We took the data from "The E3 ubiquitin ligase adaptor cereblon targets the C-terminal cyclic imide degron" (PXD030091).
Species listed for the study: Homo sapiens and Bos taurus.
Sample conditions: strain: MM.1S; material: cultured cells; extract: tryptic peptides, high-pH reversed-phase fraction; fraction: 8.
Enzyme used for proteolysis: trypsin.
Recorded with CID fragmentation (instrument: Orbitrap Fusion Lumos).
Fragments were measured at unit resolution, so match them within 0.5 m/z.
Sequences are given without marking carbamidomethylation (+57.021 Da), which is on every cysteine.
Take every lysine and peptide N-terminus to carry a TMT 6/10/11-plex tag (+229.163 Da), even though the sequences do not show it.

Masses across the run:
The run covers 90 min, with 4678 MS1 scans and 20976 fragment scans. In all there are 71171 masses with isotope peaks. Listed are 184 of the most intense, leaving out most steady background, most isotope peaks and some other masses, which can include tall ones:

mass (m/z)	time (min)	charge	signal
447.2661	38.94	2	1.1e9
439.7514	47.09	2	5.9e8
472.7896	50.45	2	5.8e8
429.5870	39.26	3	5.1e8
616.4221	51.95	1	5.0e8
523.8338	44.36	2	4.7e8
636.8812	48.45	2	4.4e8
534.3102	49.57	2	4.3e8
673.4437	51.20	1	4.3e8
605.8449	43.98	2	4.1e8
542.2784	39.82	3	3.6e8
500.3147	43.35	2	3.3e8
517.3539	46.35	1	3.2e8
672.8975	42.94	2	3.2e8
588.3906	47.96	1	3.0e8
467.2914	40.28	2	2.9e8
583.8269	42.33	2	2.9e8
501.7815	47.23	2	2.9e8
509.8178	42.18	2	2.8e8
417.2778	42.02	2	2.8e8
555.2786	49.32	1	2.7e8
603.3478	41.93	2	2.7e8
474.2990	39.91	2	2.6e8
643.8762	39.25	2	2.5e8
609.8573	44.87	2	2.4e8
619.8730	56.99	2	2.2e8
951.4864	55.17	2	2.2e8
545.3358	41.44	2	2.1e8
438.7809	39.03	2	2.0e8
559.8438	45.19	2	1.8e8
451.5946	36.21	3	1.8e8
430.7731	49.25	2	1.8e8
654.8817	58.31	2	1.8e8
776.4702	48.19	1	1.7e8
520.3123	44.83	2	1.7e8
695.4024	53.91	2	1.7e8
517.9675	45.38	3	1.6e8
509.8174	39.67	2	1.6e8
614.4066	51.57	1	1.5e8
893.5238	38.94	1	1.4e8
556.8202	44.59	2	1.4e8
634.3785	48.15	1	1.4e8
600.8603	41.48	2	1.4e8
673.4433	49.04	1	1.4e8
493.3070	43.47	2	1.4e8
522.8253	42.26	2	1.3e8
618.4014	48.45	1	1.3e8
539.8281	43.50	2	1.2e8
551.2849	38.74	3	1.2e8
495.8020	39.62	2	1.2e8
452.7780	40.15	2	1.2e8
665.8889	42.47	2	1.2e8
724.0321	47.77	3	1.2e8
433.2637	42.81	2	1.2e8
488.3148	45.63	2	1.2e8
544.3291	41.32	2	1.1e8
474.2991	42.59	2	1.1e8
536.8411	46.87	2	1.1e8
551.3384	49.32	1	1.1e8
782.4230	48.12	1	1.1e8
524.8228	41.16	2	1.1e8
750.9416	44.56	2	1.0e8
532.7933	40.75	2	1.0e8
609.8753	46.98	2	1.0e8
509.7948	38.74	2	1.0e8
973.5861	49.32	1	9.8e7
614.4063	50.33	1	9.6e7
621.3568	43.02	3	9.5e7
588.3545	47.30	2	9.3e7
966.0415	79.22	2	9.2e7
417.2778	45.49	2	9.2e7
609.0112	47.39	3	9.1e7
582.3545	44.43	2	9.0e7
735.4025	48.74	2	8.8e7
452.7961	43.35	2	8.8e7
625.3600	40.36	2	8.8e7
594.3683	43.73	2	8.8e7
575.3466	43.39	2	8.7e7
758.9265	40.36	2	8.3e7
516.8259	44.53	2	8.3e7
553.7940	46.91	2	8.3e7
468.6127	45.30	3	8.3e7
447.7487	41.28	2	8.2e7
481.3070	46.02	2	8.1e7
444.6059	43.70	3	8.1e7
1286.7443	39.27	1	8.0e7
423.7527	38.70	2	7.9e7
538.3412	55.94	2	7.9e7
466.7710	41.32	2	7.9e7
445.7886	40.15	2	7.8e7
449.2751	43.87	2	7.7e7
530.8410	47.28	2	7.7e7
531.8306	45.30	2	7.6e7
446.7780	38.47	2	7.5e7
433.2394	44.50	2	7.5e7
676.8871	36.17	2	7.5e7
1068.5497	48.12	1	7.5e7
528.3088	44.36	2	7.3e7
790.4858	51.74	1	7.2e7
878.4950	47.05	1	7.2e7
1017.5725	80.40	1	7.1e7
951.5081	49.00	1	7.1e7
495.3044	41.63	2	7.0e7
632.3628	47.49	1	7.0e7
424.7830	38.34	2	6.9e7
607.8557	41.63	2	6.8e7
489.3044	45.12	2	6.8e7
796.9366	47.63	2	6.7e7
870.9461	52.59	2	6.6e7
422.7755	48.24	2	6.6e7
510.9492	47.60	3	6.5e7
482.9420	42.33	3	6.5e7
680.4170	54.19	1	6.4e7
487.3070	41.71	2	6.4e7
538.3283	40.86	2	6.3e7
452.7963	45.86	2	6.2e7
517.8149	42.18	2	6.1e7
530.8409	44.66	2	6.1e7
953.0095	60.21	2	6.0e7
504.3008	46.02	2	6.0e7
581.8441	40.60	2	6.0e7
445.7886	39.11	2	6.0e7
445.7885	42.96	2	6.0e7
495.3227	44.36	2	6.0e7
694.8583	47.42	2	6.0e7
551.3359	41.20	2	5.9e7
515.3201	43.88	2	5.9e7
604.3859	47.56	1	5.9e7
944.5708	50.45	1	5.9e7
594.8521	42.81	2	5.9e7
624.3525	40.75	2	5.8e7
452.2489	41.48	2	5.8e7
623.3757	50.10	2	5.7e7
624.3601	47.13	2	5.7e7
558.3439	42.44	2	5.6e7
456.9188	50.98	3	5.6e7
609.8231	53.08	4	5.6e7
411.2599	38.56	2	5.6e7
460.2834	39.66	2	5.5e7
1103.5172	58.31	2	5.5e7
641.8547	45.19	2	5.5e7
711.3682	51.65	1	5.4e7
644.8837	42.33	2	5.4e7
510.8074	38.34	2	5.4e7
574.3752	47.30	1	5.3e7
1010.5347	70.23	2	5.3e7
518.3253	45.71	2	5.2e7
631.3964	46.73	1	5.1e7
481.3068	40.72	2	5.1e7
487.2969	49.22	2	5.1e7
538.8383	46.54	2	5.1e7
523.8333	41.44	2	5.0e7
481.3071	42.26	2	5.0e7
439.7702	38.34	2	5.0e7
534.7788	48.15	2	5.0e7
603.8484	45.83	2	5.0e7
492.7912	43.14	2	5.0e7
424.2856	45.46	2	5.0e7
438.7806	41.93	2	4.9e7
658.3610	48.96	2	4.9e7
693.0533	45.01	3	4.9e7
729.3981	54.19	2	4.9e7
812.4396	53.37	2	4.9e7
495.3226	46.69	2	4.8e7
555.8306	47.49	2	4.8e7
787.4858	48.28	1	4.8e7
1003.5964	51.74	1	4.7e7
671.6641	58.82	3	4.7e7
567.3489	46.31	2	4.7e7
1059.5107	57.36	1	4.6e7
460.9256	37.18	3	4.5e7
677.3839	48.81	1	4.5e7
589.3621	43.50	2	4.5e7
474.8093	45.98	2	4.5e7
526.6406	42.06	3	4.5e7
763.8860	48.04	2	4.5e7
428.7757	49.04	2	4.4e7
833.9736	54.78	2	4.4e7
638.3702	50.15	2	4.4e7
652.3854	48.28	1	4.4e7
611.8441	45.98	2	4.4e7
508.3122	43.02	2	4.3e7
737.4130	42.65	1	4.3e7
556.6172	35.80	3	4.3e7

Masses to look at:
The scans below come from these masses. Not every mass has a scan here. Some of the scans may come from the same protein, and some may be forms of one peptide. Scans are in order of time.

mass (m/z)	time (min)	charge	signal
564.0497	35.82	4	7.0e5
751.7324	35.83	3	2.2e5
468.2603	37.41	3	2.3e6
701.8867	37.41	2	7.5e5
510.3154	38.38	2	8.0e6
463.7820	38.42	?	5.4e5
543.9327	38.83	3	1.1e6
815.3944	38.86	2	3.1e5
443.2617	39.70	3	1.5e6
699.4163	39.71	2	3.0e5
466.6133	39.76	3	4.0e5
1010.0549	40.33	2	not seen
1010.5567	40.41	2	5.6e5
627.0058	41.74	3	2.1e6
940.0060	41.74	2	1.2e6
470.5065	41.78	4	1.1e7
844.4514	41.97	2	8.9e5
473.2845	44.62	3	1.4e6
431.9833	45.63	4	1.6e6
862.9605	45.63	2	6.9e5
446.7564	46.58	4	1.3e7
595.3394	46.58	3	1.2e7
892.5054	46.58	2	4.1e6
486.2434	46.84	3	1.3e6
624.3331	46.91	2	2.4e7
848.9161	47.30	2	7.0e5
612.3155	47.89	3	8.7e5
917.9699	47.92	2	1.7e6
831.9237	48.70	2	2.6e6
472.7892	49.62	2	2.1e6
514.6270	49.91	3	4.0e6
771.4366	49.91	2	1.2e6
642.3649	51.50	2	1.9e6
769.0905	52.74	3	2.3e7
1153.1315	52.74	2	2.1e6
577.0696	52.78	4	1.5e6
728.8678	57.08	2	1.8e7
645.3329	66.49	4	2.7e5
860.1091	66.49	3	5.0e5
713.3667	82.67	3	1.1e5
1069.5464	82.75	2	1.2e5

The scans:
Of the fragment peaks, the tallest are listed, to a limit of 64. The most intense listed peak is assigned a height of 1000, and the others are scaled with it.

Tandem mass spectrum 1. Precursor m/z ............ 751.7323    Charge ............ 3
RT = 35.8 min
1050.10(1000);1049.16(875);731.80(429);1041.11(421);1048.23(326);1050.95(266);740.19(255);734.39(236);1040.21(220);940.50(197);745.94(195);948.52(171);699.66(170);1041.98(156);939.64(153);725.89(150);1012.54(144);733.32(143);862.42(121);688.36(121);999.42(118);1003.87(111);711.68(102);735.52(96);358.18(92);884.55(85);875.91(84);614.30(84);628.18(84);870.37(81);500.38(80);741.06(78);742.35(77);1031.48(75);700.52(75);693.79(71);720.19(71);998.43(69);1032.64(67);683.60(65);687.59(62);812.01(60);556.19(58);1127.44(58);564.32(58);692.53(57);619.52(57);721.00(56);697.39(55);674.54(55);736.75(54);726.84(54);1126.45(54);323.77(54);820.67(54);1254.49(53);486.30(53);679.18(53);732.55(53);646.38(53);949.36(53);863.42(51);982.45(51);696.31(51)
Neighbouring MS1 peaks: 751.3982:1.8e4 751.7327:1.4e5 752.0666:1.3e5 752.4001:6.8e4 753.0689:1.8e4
Peak annotations:
mz,ion
646.38,y3
323.77,y3++
862.42,y5
999.42,y6
500.38,y6++
1127.44,y7
692.53,y9++
820.67,y11++
884.55,y12++
948.52,y13++
358.18,b1
486.30,b2
614.30,b3
742.35,b4
870.37,b5
998.43,b6
1126.45,b7
1254.49,b8
696.31,b9++
740.19,b10++
1040.21,b13++
982.45,y6-NH3
939.64,y13-H2O++
745.94,prec-H2O+++
863.42,y5 isotope
Proposed sequence: QQQQQQQQHSENKR (confidence 99%)
Protein: ATP-dependent RNA helicase DHX29 (DHX29, Q7Z478)

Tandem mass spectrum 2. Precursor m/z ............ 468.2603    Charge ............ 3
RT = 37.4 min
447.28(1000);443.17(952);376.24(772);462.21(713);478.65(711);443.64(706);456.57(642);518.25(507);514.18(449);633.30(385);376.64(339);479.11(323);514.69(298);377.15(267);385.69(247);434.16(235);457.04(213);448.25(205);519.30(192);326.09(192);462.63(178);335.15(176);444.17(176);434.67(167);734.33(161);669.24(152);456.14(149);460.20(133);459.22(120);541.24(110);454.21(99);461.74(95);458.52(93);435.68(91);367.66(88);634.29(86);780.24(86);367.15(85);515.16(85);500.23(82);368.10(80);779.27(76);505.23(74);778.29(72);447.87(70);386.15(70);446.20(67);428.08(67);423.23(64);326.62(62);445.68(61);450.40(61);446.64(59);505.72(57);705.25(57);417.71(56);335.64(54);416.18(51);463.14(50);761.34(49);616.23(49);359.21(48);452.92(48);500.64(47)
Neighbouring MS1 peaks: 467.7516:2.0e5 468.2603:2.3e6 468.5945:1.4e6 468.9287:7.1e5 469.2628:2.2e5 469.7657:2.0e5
Peak annotations:
mz,ion
376.24,y1
447.28,y2
518.25,y3
633.30,y4
734.33,y5
367.66,y5++
367.15,b1
454.21,b2
541.24,b3
669.24,b4
335.15,b4++
385.69,b5++
443.17,b6++
478.65,b7++
514.18,b8++
434.16,b6-H2O++
462.21,prec-H2O+++
519.30,y3 isotope
634.29,y4 isotope
Proposed sequence: HSSQTDAAK (confidence 99%)
Protein: Hematopoietic lineage cell-specific protein (HCLS1, P14317)

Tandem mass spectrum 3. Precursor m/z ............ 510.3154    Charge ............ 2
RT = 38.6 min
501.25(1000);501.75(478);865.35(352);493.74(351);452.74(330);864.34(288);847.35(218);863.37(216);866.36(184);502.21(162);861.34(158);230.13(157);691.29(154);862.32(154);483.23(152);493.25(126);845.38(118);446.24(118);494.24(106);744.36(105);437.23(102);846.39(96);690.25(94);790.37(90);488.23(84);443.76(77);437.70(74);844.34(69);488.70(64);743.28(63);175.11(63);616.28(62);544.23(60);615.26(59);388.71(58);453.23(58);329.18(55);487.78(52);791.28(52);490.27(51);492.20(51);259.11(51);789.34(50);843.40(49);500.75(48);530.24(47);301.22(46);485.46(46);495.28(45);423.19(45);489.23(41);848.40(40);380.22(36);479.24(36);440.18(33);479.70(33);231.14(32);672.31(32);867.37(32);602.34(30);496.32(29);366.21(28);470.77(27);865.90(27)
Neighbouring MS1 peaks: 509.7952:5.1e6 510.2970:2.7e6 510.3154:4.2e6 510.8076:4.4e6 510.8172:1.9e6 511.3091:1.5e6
Peak annotations: no ion series assigned
Proposed sequence: no confident match

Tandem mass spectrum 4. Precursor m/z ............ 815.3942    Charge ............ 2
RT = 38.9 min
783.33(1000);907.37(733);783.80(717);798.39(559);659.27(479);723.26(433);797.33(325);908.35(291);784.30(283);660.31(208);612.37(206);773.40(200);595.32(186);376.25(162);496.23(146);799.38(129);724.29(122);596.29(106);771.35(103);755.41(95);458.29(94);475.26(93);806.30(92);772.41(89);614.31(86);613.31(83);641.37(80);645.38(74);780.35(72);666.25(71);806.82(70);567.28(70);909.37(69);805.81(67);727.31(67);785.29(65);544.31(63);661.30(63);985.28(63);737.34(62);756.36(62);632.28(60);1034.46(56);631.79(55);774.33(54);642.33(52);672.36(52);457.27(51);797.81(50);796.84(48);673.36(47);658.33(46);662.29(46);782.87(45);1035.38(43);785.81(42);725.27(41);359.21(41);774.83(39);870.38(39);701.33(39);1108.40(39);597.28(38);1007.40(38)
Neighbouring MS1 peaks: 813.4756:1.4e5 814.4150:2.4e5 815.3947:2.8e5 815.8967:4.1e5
Peak annotations:
mz,ion
458.29,y4
595.32,y5
666.25,y6
1035.38,b9
1007.40,a9
723.26,b5 or y7
907.37,y9 or b7
806.30,prec-H2O++
Proposed sequence: SGSM(+15.99)DPSGAHPSVR (confidence 90%)
Protein: KH domain-containing, RNA-binding, signal transduction-associated protein 1 (KHDRBS1, Q07666)

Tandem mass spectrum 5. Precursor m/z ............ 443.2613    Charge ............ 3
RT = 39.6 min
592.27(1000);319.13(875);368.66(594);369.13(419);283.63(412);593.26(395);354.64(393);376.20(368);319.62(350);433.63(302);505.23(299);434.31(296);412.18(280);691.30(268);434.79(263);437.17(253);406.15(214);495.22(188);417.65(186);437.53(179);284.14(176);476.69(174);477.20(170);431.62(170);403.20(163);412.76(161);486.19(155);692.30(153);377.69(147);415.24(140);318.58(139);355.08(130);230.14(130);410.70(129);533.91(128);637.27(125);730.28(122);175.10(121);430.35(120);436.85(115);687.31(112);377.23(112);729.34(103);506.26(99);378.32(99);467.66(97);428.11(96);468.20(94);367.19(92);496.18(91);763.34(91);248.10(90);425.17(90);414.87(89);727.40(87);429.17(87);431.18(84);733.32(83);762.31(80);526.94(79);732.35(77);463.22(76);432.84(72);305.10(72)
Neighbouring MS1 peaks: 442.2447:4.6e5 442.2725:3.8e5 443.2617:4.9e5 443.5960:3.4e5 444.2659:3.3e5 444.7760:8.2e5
Peak annotations:
mz,ion
376.20,y1
505.23,y2
592.27,y3
691.30,y4
762.31,y5
495.22,b2
248.10,b2++
283.63,b3++
637.27,b4
319.13,b4++
368.66,b5++
412.18,b6++
476.69,b7++ or y7-H2O++
377.23,y1 isotope
506.26,y2 isotope
593.26,y3 isotope
692.30,y4 isotope
Proposed sequence: QHAAVSEK (confidence 99%)
Protein: Sister chromatid cohesion protein PDS5 homolog B (PDS5B, Q9NTI5)

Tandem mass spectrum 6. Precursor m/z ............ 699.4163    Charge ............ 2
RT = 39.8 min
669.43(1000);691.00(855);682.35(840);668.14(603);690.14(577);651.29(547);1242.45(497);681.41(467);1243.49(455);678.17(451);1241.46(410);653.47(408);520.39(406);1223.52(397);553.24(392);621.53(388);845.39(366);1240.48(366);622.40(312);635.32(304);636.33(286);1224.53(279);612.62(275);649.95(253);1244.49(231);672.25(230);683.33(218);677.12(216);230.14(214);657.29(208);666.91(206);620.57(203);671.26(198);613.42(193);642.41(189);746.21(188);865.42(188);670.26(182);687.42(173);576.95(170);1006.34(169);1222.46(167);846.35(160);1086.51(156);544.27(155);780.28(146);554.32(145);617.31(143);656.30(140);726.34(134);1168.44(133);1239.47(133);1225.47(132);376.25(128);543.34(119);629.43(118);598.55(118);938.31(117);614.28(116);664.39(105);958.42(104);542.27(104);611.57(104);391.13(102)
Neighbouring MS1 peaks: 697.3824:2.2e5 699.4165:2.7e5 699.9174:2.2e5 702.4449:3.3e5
Peak annotations:
mz,ion
553.24,y4
682.35,y5
520.39,y6++
845.39,b3
958.42,b4
1086.51,b5
1223.52,b6
690.14,prec-H2O++
554.32,y4 isotope
683.33,y5 isotope
846.35,b3 isotope
1224.53,b6 isotope
Proposed sequence: EKELQHR (confidence 95%)
Protein: Cell division cycle 5-like protein (CDC5L, Q99459)

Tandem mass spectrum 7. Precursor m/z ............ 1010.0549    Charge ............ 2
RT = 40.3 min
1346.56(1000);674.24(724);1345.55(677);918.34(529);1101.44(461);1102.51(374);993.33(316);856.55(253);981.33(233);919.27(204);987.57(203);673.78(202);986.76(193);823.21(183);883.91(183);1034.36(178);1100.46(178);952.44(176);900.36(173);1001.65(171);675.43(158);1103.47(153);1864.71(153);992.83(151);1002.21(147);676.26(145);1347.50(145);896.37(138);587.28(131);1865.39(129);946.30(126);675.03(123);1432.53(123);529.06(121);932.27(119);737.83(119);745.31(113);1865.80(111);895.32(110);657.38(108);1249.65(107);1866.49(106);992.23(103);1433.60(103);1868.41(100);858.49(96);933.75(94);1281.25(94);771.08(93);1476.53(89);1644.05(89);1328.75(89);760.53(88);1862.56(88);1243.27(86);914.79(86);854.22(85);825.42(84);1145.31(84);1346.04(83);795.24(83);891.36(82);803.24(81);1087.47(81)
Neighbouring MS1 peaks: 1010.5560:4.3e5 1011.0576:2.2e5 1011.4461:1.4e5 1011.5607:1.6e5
Peak annotations:
mz,ion
674.24,y4
918.34,y6
1432.53,y10
1101.44,b5
1345.55,b7
900.36,y6-H2O
587.28,y3 or b1
919.27,y6 isotope
1102.51,b5 isotope
1433.60,y10 isotope
Proposed sequence: KRNEDEDSPNK (confidence 95%)
Protein: Large ribosomal subunit protein eL31 (RPL31, P62899)

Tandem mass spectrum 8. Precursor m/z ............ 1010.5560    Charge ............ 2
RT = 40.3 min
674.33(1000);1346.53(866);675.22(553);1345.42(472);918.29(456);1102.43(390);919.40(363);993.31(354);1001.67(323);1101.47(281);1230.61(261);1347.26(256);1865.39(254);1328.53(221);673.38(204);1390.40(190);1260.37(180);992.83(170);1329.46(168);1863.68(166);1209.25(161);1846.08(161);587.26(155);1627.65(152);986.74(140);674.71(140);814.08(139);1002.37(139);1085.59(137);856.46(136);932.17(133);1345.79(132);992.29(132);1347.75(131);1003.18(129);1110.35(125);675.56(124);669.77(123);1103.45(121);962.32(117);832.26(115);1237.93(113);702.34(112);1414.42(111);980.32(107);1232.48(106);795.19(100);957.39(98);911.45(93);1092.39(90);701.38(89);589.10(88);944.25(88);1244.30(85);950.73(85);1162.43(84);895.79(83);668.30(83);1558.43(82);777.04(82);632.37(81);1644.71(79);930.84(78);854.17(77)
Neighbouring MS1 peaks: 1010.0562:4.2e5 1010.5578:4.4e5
Peak annotations:
mz,ion
674.33,y4
918.29,y6
1162.43,y8
1101.47,b5
1230.61,b6
1345.42,b7
673.38,b7++
1328.53,b7-NH3
587.26,y3 or b1
1329.46,b7-NH3 isotope
Proposed sequence: KRNEDEDSPNK as its M+1 isotope (confidence 95%)
Protein: Large ribosomal subunit protein eL31 (RPL31, P62899)

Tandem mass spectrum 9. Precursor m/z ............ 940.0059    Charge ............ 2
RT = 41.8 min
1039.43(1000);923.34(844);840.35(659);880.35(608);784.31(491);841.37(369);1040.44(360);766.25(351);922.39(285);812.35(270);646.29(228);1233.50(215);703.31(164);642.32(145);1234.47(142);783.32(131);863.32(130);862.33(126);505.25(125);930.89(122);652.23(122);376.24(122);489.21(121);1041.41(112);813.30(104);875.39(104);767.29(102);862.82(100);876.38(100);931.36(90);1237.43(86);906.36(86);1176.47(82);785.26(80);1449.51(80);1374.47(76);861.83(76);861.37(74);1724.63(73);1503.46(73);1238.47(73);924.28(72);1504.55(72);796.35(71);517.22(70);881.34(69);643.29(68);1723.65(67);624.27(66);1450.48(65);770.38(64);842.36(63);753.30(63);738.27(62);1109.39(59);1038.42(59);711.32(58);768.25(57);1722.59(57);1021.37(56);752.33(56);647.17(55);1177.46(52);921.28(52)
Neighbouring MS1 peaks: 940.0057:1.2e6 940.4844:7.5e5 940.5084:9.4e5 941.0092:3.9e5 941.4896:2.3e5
Peak annotations:
mz,ion
376.24,y1
505.25,y2
642.32,y3
770.38,y4
1039.43,y7
1176.47,y8
1233.50,y9
517.22,b3
646.29,b4
703.31,b5
840.35,b6
1038.42,b8
1109.39,b9
1237.43,b10
624.27,y3-H2O
753.30,y4-NH3
489.21,a3
812.35,a6
930.89,prec-H2O++
643.29,y3 isotope
647.17,b4 isotope
1040.44,y7 isotope
1177.46,y8 isotope
1234.47,y9 isotope
1238.47,b10 isotope
Proposed sequence: SLSEGHPTAQHEK (confidence 99%)
Protein: Very long-chain specific acyl-CoA dehydrogenase, mitochondrial (ACADVL, P49748)

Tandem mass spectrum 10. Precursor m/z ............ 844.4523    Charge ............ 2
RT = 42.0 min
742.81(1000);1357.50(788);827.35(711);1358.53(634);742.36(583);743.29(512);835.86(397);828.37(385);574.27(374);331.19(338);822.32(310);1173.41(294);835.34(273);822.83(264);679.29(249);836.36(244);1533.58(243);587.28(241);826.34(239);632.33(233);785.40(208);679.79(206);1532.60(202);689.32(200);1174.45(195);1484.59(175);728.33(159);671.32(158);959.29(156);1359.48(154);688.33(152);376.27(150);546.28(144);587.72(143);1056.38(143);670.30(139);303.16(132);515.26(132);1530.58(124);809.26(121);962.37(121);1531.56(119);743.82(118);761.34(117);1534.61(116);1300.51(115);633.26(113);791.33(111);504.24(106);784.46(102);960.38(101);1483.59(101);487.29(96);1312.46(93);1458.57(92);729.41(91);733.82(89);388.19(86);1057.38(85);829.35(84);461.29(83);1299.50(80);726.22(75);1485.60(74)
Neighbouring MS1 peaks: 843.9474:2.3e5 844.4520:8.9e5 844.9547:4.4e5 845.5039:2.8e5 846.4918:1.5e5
Peak annotations:
mz,ion
376.27,y1
504.24,y2
632.33,y3
761.34,y4
962.37,y6
1173.41,y8
587.28,y8++
1357.50,y10
679.29,y10++
331.19,b1
515.26,b3
726.22,b5
1056.38,b8
1312.46,b10
303.16,a1
487.29,a3 or y2-NH3
835.34,prec-H2O++
633.26,y3 isotope
1057.38,b8 isotope
1174.45,y8 isotope
1358.53,y10 isotope
Proposed sequence: TPSPNSNEQQK (confidence 99%)
Protein: Differentially expressed in FDCP 6 homolog (DEF6, Q9H4E7)

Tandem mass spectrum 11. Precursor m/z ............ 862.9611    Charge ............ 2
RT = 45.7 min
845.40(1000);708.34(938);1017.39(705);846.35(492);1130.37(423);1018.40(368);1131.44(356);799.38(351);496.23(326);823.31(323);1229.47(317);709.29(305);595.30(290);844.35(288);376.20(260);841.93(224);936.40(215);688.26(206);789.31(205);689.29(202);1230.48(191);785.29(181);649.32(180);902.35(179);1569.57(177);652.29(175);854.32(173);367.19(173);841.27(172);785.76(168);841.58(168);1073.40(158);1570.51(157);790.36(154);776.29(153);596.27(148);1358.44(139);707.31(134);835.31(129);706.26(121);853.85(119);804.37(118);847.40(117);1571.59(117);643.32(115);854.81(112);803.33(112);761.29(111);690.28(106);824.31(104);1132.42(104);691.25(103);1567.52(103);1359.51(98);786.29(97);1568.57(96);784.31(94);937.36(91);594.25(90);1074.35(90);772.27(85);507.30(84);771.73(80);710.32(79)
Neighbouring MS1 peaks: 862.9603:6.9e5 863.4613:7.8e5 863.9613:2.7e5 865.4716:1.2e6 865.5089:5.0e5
Peak annotations:
mz,ion
376.20,y1
507.30,y2
594.25,y3
708.34,y4
823.31,y5
936.40,y6
1073.40,y7
1130.37,y8
1229.47,y9
1358.44,y10
367.19,b1
496.23,b2
595.30,b3
652.29,b4
789.31,b5
902.35,b6
1017.39,b7
761.29,a5
853.85,prec-H2O++
596.27,b3 isotope
709.29,y4 isotope
824.31,y5 isotope
937.36,y6 isotope
1018.40,b7 isotope
1074.35,y7 isotope
1230.48,y9 isotope
1359.51,y10 isotope
Proposed sequence: HEVGHIDNSMK (confidence 99%)
Protein: Endoplasmic reticulum-Golgi intermediate compartment protein 1 (ERGIC1, Q969X5)

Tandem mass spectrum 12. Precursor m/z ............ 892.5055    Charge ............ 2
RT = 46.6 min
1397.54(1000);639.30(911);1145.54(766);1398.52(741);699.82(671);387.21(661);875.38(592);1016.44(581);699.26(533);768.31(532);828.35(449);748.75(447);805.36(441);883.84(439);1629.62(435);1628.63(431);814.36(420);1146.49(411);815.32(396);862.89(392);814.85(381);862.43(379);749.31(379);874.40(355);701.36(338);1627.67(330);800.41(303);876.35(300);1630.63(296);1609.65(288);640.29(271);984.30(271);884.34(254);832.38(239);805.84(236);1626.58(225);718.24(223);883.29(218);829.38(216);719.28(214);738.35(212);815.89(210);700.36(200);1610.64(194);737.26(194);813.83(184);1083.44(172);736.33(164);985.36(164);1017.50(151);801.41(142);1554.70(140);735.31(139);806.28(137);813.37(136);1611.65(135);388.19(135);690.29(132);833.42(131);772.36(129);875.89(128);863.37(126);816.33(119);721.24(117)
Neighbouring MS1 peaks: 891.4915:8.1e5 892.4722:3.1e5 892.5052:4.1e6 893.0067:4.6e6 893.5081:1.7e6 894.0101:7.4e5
Peak annotations:
mz,ion
387.21,y3
639.30,y5
768.31,y6
984.30,y8
1083.44,y9
701.36,b2
800.41,b3
1016.44,b5
1145.54,b6
1397.54,b8
699.26,b8++
1609.65,b10
805.36,b10++
772.36,a3
883.29,prec-H2O++
388.19,y3 isotope
640.29,y5 isotope
801.41,b3 isotope
985.36,y8 isotope
1017.50,b5 isotope
1146.49,b6 isotope
1398.52,b8 isotope
1610.64,b10 isotope
Proposed sequence: NKVSEEHDVLR (confidence 99%)
Protein: Hematopoietic lineage cell-specific protein (HCLS1, P14317)

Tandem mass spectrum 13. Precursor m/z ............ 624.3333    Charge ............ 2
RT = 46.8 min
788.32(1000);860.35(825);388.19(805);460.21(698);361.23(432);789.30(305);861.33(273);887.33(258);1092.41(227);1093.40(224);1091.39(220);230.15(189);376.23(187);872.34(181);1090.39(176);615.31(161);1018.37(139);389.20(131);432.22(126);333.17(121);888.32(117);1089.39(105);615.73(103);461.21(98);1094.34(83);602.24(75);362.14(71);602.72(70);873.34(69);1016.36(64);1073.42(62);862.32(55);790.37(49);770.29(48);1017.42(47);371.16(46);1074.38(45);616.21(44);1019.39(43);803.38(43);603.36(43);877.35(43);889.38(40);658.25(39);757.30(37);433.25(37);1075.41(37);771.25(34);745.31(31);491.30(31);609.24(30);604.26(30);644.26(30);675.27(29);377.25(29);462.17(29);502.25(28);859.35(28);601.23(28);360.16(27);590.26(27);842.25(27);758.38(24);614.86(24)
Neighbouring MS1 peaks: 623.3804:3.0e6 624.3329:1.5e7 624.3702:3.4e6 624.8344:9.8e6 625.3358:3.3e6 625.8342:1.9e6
Peak annotations: no ion series assigned
Proposed sequence: unidentified

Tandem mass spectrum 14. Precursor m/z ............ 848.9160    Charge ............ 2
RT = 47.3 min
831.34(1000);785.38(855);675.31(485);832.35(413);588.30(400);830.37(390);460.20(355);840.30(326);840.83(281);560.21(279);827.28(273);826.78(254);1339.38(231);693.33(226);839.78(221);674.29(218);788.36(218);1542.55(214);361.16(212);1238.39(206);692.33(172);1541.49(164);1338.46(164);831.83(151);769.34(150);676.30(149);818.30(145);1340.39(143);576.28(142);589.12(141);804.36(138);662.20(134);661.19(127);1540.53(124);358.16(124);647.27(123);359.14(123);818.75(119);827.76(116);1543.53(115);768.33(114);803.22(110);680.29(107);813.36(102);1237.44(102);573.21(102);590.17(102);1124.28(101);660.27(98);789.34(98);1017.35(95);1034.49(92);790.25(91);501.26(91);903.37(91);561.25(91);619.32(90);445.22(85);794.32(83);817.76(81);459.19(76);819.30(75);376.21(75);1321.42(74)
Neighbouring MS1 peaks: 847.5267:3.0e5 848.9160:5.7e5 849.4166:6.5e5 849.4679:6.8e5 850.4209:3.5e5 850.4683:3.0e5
Peak annotations:
mz,ion
460.20,y4
680.29,y6
794.32,y7
1124.28,y10
1238.39,y11
1339.38,y12
358.16,b1
459.19,b2
573.21,b3
903.37,b6
1017.35,b7
1237.44,b9
1338.46,b10
662.20,y6-H2O
839.78,prec-H2O++
1340.39,y12 isotope
Proposed sequence: QTNGCLNGYTPSR (confidence 99%)
Protein: Uridine-cytidine kinase 2 (UCK2, Q9BZX2)

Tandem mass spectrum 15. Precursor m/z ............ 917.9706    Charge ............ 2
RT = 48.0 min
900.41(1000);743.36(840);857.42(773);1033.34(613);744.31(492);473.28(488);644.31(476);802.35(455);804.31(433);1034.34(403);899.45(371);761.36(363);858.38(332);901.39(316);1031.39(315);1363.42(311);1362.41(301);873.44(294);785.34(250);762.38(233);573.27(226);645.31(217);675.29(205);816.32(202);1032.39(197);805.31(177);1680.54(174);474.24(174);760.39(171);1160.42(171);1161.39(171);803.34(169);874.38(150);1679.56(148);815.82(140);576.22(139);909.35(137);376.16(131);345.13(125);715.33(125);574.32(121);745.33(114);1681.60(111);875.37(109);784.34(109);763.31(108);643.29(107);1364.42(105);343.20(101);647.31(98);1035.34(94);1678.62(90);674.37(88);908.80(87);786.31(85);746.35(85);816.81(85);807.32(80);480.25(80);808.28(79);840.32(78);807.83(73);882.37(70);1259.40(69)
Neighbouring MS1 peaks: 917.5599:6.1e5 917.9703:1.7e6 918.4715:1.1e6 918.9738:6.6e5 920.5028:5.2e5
Peak annotations:
mz,ion
376.16,y1
473.28,y2
674.37,y4
802.35,y5
1031.39,y8
1160.42,y9
1259.40,y10
576.22,b4
675.29,b5
804.31,b6
1033.34,b9
1362.41,b12
784.34,y5-H2O
785.34,y5-NH3
647.31,a5
900.41,y6-NH3 or b8-H2O
908.80,prec-H2O++
474.24,y2 isotope
803.34,y5 isotope
805.31,b6 isotope
1032.39,y8 isotope
1034.34,b9 isotope
1363.42,b12 isotope
Proposed sequence: GMGTVEGGDQSNPK (confidence 99%)
Protein: Treacle protein (TCOF1, Q13428)

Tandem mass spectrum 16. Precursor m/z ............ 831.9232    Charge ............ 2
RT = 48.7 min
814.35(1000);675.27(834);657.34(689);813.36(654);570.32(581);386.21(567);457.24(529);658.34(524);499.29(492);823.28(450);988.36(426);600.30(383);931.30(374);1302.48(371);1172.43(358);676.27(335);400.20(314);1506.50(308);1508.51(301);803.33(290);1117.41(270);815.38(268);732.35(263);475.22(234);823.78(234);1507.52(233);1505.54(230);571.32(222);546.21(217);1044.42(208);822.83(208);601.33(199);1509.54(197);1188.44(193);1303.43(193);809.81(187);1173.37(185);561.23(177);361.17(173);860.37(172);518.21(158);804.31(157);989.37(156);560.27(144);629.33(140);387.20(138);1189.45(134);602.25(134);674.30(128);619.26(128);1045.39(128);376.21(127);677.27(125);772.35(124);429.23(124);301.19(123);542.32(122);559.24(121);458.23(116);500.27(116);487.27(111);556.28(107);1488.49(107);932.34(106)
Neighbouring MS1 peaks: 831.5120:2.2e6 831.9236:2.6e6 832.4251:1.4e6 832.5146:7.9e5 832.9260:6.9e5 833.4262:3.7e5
Peak annotations:
mz,ion
619.26,y5
732.35,y6
860.37,y7
988.36,y8
1117.41,y9
559.24,y9++
1188.44,y10
1302.48,y11
361.17,b1
475.22,b2
546.21,b3
675.27,b4
803.33,b5
931.30,b6
1044.42,b7
1172.43,b8
1488.49,b11
518.21,a3
823.28,prec-H2O++
676.27,b4 isotope
804.31,b5 isotope
932.34,b6 isotope
989.37,y8 isotope
1045.39,b7 isotope
1173.37,b8 isotope
1189.45,y10 isotope
1303.43,y11 isotope
Proposed sequence: MNAEQQLQSTQR (confidence 99%)
Protein: TRAF3-interacting JNK-activating modulator (TRAF3IP3, Q9Y228)

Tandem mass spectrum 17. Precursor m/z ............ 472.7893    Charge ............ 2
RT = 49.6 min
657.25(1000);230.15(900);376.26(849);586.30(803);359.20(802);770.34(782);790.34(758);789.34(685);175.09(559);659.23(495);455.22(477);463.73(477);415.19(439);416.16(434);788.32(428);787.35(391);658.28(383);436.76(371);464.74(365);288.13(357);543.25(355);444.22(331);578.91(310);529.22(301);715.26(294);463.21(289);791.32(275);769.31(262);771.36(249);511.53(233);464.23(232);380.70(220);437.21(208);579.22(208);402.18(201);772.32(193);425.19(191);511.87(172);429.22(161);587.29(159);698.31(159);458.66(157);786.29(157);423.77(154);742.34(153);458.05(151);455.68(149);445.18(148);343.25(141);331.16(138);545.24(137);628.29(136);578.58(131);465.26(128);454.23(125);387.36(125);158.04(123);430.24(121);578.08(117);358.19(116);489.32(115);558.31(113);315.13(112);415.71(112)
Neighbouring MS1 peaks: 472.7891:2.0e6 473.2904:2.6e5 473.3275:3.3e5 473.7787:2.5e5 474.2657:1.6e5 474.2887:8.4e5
Peak annotations:
mz,ion
175.09,y1
288.13,y2
416.16,y4
586.30,y6
529.22,b3
657.25,b5
770.34,b6
158.04,y1-NH3
331.16,a1
558.31,a4
359.20,y3 or b1
463.73,prec-H2O++
587.29,y6 isotope
658.28,b5 isotope
771.36,b6 isotope
Proposed sequence: EVAGALR (confidence 45%); else EVGAALR (confidence 5%)
Another sequence also explains some of the peaks.
Protein: Olfactory receptor family 2 subfamily AV member 13 (OR2AV13, G3MZ27, Bos taurus), if the peptide is right

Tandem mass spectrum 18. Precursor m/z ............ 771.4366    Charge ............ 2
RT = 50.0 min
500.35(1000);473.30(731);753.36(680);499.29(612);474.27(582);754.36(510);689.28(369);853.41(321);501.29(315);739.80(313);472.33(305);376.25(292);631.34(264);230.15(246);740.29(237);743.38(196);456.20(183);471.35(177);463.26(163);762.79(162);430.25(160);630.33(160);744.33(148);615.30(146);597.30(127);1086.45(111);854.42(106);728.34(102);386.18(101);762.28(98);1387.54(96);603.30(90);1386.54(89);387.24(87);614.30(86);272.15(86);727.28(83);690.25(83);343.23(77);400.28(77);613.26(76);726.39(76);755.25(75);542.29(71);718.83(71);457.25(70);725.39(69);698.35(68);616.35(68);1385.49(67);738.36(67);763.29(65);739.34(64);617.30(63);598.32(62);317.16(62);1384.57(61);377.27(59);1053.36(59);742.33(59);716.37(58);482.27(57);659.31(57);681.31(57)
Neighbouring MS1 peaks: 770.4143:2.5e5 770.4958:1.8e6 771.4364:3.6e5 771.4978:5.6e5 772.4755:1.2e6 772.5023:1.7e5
Peak annotations:
mz,ion
376.25,y1
603.30,y3
716.37,y4
853.41,y5
689.28,b4
1053.36,b7
471.35,y2-H2O
472.33,y2-NH3
698.35,y4-H2O
597.30,y8-H2O++
762.28,prec-H2O++
377.27,y1 isotope
690.25,b4 isotope
854.42,y5 isotope
Proposed sequence: TENDHINLK (confidence 90%)
Protein: Small ubiquitin-related modifier 3 (SUMO3, P55854)

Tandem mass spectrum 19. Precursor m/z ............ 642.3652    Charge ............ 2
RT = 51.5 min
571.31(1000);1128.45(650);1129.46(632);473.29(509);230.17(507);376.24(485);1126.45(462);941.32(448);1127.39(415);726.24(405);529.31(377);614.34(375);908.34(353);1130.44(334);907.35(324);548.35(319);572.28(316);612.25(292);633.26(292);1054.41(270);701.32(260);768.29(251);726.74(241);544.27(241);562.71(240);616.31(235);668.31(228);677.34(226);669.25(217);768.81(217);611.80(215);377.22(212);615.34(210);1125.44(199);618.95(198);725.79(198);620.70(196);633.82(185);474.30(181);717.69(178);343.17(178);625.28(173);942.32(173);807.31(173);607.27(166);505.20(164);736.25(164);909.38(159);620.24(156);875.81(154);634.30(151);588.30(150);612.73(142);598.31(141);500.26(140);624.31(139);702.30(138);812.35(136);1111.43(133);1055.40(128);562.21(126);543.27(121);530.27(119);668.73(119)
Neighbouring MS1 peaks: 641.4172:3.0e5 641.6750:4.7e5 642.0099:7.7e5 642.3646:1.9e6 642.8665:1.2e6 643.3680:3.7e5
Peak annotations:
mz,ion
376.24,y1
548.35,y3
677.34,y4
907.35,y6
607.27,b3
736.25,b4
807.31,b5
908.34,b6
633.26,prec-H2O++
909.38,b6 isotope
Proposed sequence: FTEEATK (confidence 85%)
Protein: Apolipoprotein L3 (APOL3, O95236)

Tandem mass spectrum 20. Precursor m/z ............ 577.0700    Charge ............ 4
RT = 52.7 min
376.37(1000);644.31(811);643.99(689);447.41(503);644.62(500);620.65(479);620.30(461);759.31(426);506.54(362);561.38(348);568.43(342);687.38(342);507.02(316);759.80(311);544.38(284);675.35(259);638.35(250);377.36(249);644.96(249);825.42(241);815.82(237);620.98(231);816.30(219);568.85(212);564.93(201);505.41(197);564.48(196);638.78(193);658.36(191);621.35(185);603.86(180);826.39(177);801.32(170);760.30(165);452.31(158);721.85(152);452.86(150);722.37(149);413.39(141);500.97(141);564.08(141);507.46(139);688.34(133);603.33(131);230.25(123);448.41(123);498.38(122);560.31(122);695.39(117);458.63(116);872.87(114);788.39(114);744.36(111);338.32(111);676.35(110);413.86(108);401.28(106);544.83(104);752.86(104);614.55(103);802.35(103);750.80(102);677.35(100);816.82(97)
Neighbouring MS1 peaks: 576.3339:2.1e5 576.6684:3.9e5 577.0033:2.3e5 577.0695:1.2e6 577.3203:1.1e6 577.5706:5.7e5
Peak annotations:
mz,ion
376.37,y1
447.41,y2
561.38,y3
675.35,y4
788.39,y5
695.39,y8++
752.86,y9++
687.38,b4
759.31,b9++
816.30,b10++
377.36,y1 isotope
448.41,y2 isotope
676.35,y4 isotope
688.34,b4 isotope
Proposed sequence: TENLNDDEKLNNAK (confidence 99%)
Protein: Plastin-2 (LCP1, P13796)

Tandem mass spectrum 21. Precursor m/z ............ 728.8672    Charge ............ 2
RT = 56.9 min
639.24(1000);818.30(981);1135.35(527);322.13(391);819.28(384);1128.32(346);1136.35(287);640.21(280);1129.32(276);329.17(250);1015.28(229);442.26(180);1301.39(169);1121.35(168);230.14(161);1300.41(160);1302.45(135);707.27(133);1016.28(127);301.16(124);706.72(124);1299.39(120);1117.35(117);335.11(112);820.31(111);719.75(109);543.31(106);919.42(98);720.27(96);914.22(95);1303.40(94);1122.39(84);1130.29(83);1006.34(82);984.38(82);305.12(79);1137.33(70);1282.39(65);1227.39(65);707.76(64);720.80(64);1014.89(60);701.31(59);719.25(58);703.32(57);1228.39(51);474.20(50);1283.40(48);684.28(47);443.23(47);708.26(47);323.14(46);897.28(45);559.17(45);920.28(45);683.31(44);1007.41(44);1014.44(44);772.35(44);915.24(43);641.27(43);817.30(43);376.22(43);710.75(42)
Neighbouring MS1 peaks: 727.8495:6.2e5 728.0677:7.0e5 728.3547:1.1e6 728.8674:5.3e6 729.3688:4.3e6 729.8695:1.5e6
Peak annotations: no ion series assigned
Proposed sequence: not identified

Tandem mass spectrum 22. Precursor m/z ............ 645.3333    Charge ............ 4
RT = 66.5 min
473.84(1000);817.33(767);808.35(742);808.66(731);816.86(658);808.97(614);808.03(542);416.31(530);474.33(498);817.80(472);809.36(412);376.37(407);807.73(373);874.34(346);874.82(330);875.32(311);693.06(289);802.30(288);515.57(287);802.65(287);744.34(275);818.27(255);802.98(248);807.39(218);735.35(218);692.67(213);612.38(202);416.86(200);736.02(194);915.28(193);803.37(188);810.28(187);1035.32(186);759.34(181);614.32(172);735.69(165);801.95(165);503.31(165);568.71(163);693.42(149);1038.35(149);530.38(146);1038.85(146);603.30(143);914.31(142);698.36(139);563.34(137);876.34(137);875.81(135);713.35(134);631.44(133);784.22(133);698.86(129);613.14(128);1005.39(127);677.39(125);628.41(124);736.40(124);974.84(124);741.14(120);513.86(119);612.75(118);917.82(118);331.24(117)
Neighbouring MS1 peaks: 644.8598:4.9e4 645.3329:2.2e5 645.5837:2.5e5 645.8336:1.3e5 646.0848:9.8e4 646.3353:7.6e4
Peak annotations:
mz,ion
503.31,y4
631.44,y5
744.34,y6
1035.32,y8
817.33,y13++
874.34,y14++
416.31,b3++
473.84,b4++
530.38,b5++
974.84,b12++
1038.85,b13++
614.32,y5-NH3
331.24,a1
Proposed sequence: EKDDIQRAECMLQQAER (confidence 99%)
Protein: Plastin-2 (LCP1, P13796)

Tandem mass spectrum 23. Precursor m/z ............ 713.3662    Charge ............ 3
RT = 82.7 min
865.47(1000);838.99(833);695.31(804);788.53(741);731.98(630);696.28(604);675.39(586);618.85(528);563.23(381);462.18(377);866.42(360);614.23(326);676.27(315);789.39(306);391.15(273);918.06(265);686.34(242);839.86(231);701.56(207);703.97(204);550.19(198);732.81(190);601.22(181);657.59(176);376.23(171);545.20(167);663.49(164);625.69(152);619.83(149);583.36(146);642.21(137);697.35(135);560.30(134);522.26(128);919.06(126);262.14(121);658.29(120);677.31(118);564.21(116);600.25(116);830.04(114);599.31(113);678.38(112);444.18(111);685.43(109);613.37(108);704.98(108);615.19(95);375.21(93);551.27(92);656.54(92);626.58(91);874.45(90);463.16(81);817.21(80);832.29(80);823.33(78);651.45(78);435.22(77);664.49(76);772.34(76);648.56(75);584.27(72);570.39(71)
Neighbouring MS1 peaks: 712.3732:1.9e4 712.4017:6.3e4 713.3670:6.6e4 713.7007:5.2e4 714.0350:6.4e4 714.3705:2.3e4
Peak annotations:
mz,ion
391.15,y3
462.18,y4
563.23,y5
676.27,y6
789.39,y7
583.36,b8++
618.85,b9++
675.39,b10++
731.98,b11++
788.53,b12++
838.99,b13++
874.45,b14++
918.06,b15++
444.18,y4-H2O
545.20,y5-H2O
658.29,y6-H2O
772.34,y7-NH3
830.04,b13-H2O++
865.47,b14-H2O++
564.21,y5 isotope
677.31,y6 isotope
Proposed sequence: TCESDTLEALLLTASER (confidence 90%)
Protein: UDP-glucose:glycoprotein glucosyltransferase 1 (UGGT1, Q9NYU2)

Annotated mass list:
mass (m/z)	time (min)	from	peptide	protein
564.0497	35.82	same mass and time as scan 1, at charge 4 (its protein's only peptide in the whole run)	QQQQQQQQHSENKR	DHX29 (rests on one peptide)
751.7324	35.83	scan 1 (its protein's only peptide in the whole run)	QQQQQQQQHSENKR	DHX29 (rests on one peptide)
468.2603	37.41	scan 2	HSSQTDAAK	HCLS1
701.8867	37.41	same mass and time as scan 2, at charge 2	HSSQTDAAK	HCLS1
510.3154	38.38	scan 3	no label	-
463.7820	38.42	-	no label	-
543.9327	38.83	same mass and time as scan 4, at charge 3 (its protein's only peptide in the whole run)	SGSM(+15.99)DPSGAHPSVR	KHDRBS1 (rests on one peptide)
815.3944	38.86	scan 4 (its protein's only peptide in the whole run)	SGSM(+15.99)DPSGAHPSVR	KHDRBS1 (rests on one peptide)
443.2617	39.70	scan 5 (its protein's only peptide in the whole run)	QHAAVSEK	PDS5B (rests on one peptide)
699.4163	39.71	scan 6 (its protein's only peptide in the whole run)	EKELQHR	CDC5L (rests on one peptide)
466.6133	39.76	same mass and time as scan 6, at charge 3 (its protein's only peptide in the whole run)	EKELQHR	CDC5L (rests on one peptide)
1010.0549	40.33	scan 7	KRNEDEDSPNK	RPL31
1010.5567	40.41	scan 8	KRNEDEDSPNK as its M+1 isotope	RPL31
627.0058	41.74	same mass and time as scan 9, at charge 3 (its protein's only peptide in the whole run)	SLSEGHPTAQHEK	ACADVL (rests on one peptide)
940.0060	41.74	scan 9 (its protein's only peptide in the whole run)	SLSEGHPTAQHEK	ACADVL (rests on one peptide)
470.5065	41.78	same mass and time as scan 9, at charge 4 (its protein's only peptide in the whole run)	SLSEGHPTAQHEK	ACADVL (rests on one peptide)
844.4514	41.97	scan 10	TPSPNSNEQQK	DEF6
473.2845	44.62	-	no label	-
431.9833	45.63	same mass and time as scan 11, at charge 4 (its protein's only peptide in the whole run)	HEVGHIDNSMK	ERGIC1 (rests on one peptide)
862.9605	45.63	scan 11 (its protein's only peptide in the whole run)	HEVGHIDNSMK	ERGIC1 (rests on one peptide)
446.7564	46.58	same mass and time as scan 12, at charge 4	NKVSEEHDVLR	HCLS1
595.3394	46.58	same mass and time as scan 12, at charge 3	NKVSEEHDVLR	HCLS1
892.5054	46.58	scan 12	NKVSEEHDVLR	HCLS1
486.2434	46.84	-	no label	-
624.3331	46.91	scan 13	no label	-
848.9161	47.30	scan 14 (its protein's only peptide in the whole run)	QTNGCLNGYTPSR	UCK2 (rests on one peptide)
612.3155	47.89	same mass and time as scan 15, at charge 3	GMGTVEGGDQSNPK	TCOF1
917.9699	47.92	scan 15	GMGTVEGGDQSNPK	TCOF1
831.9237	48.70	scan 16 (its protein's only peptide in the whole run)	MNAEQQLQSTQR	TRAF3IP3 (rests on one peptide)
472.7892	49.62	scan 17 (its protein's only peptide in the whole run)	EVAGALR (only a guess)	OR2AV13, if the peptide is right (rests on one peptide)
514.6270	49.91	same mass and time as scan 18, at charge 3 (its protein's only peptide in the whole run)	TENDHINLK	SUMO3 (rests on one peptide)
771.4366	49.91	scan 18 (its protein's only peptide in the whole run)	TENDHINLK	SUMO3 (rests on one peptide)
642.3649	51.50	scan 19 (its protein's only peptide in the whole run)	FTEEATK	APOL3 (rests on one peptide)
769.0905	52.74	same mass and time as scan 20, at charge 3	TENLNDDEKLNNAK	LCP1
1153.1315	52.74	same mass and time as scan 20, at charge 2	TENLNDDEKLNNAK	LCP1
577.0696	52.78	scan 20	TENLNDDEKLNNAK	LCP1
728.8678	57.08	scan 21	no label	-
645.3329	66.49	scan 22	EKDDIQRAECMLQQAER	LCP1
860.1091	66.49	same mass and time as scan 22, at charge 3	EKDDIQRAECMLQQAER	LCP1
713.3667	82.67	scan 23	TCESDTLEALLLTASER	UGGT1
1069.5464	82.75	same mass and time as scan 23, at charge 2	TCESDTLEALLLTASER	UGGT1

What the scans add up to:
- Scans 2 and 12: 2 peptides of Hematopoietic lineage cell-specific protein (HCLS1, P14317). These scans cover residues 59-69 and 110-118 of its 486 residues.
- Scans 20 and 22: 2 peptides of Plastin-2 (LCP1, P13796). These scans cover residues 327-343 and 571-584 of its 627 residues.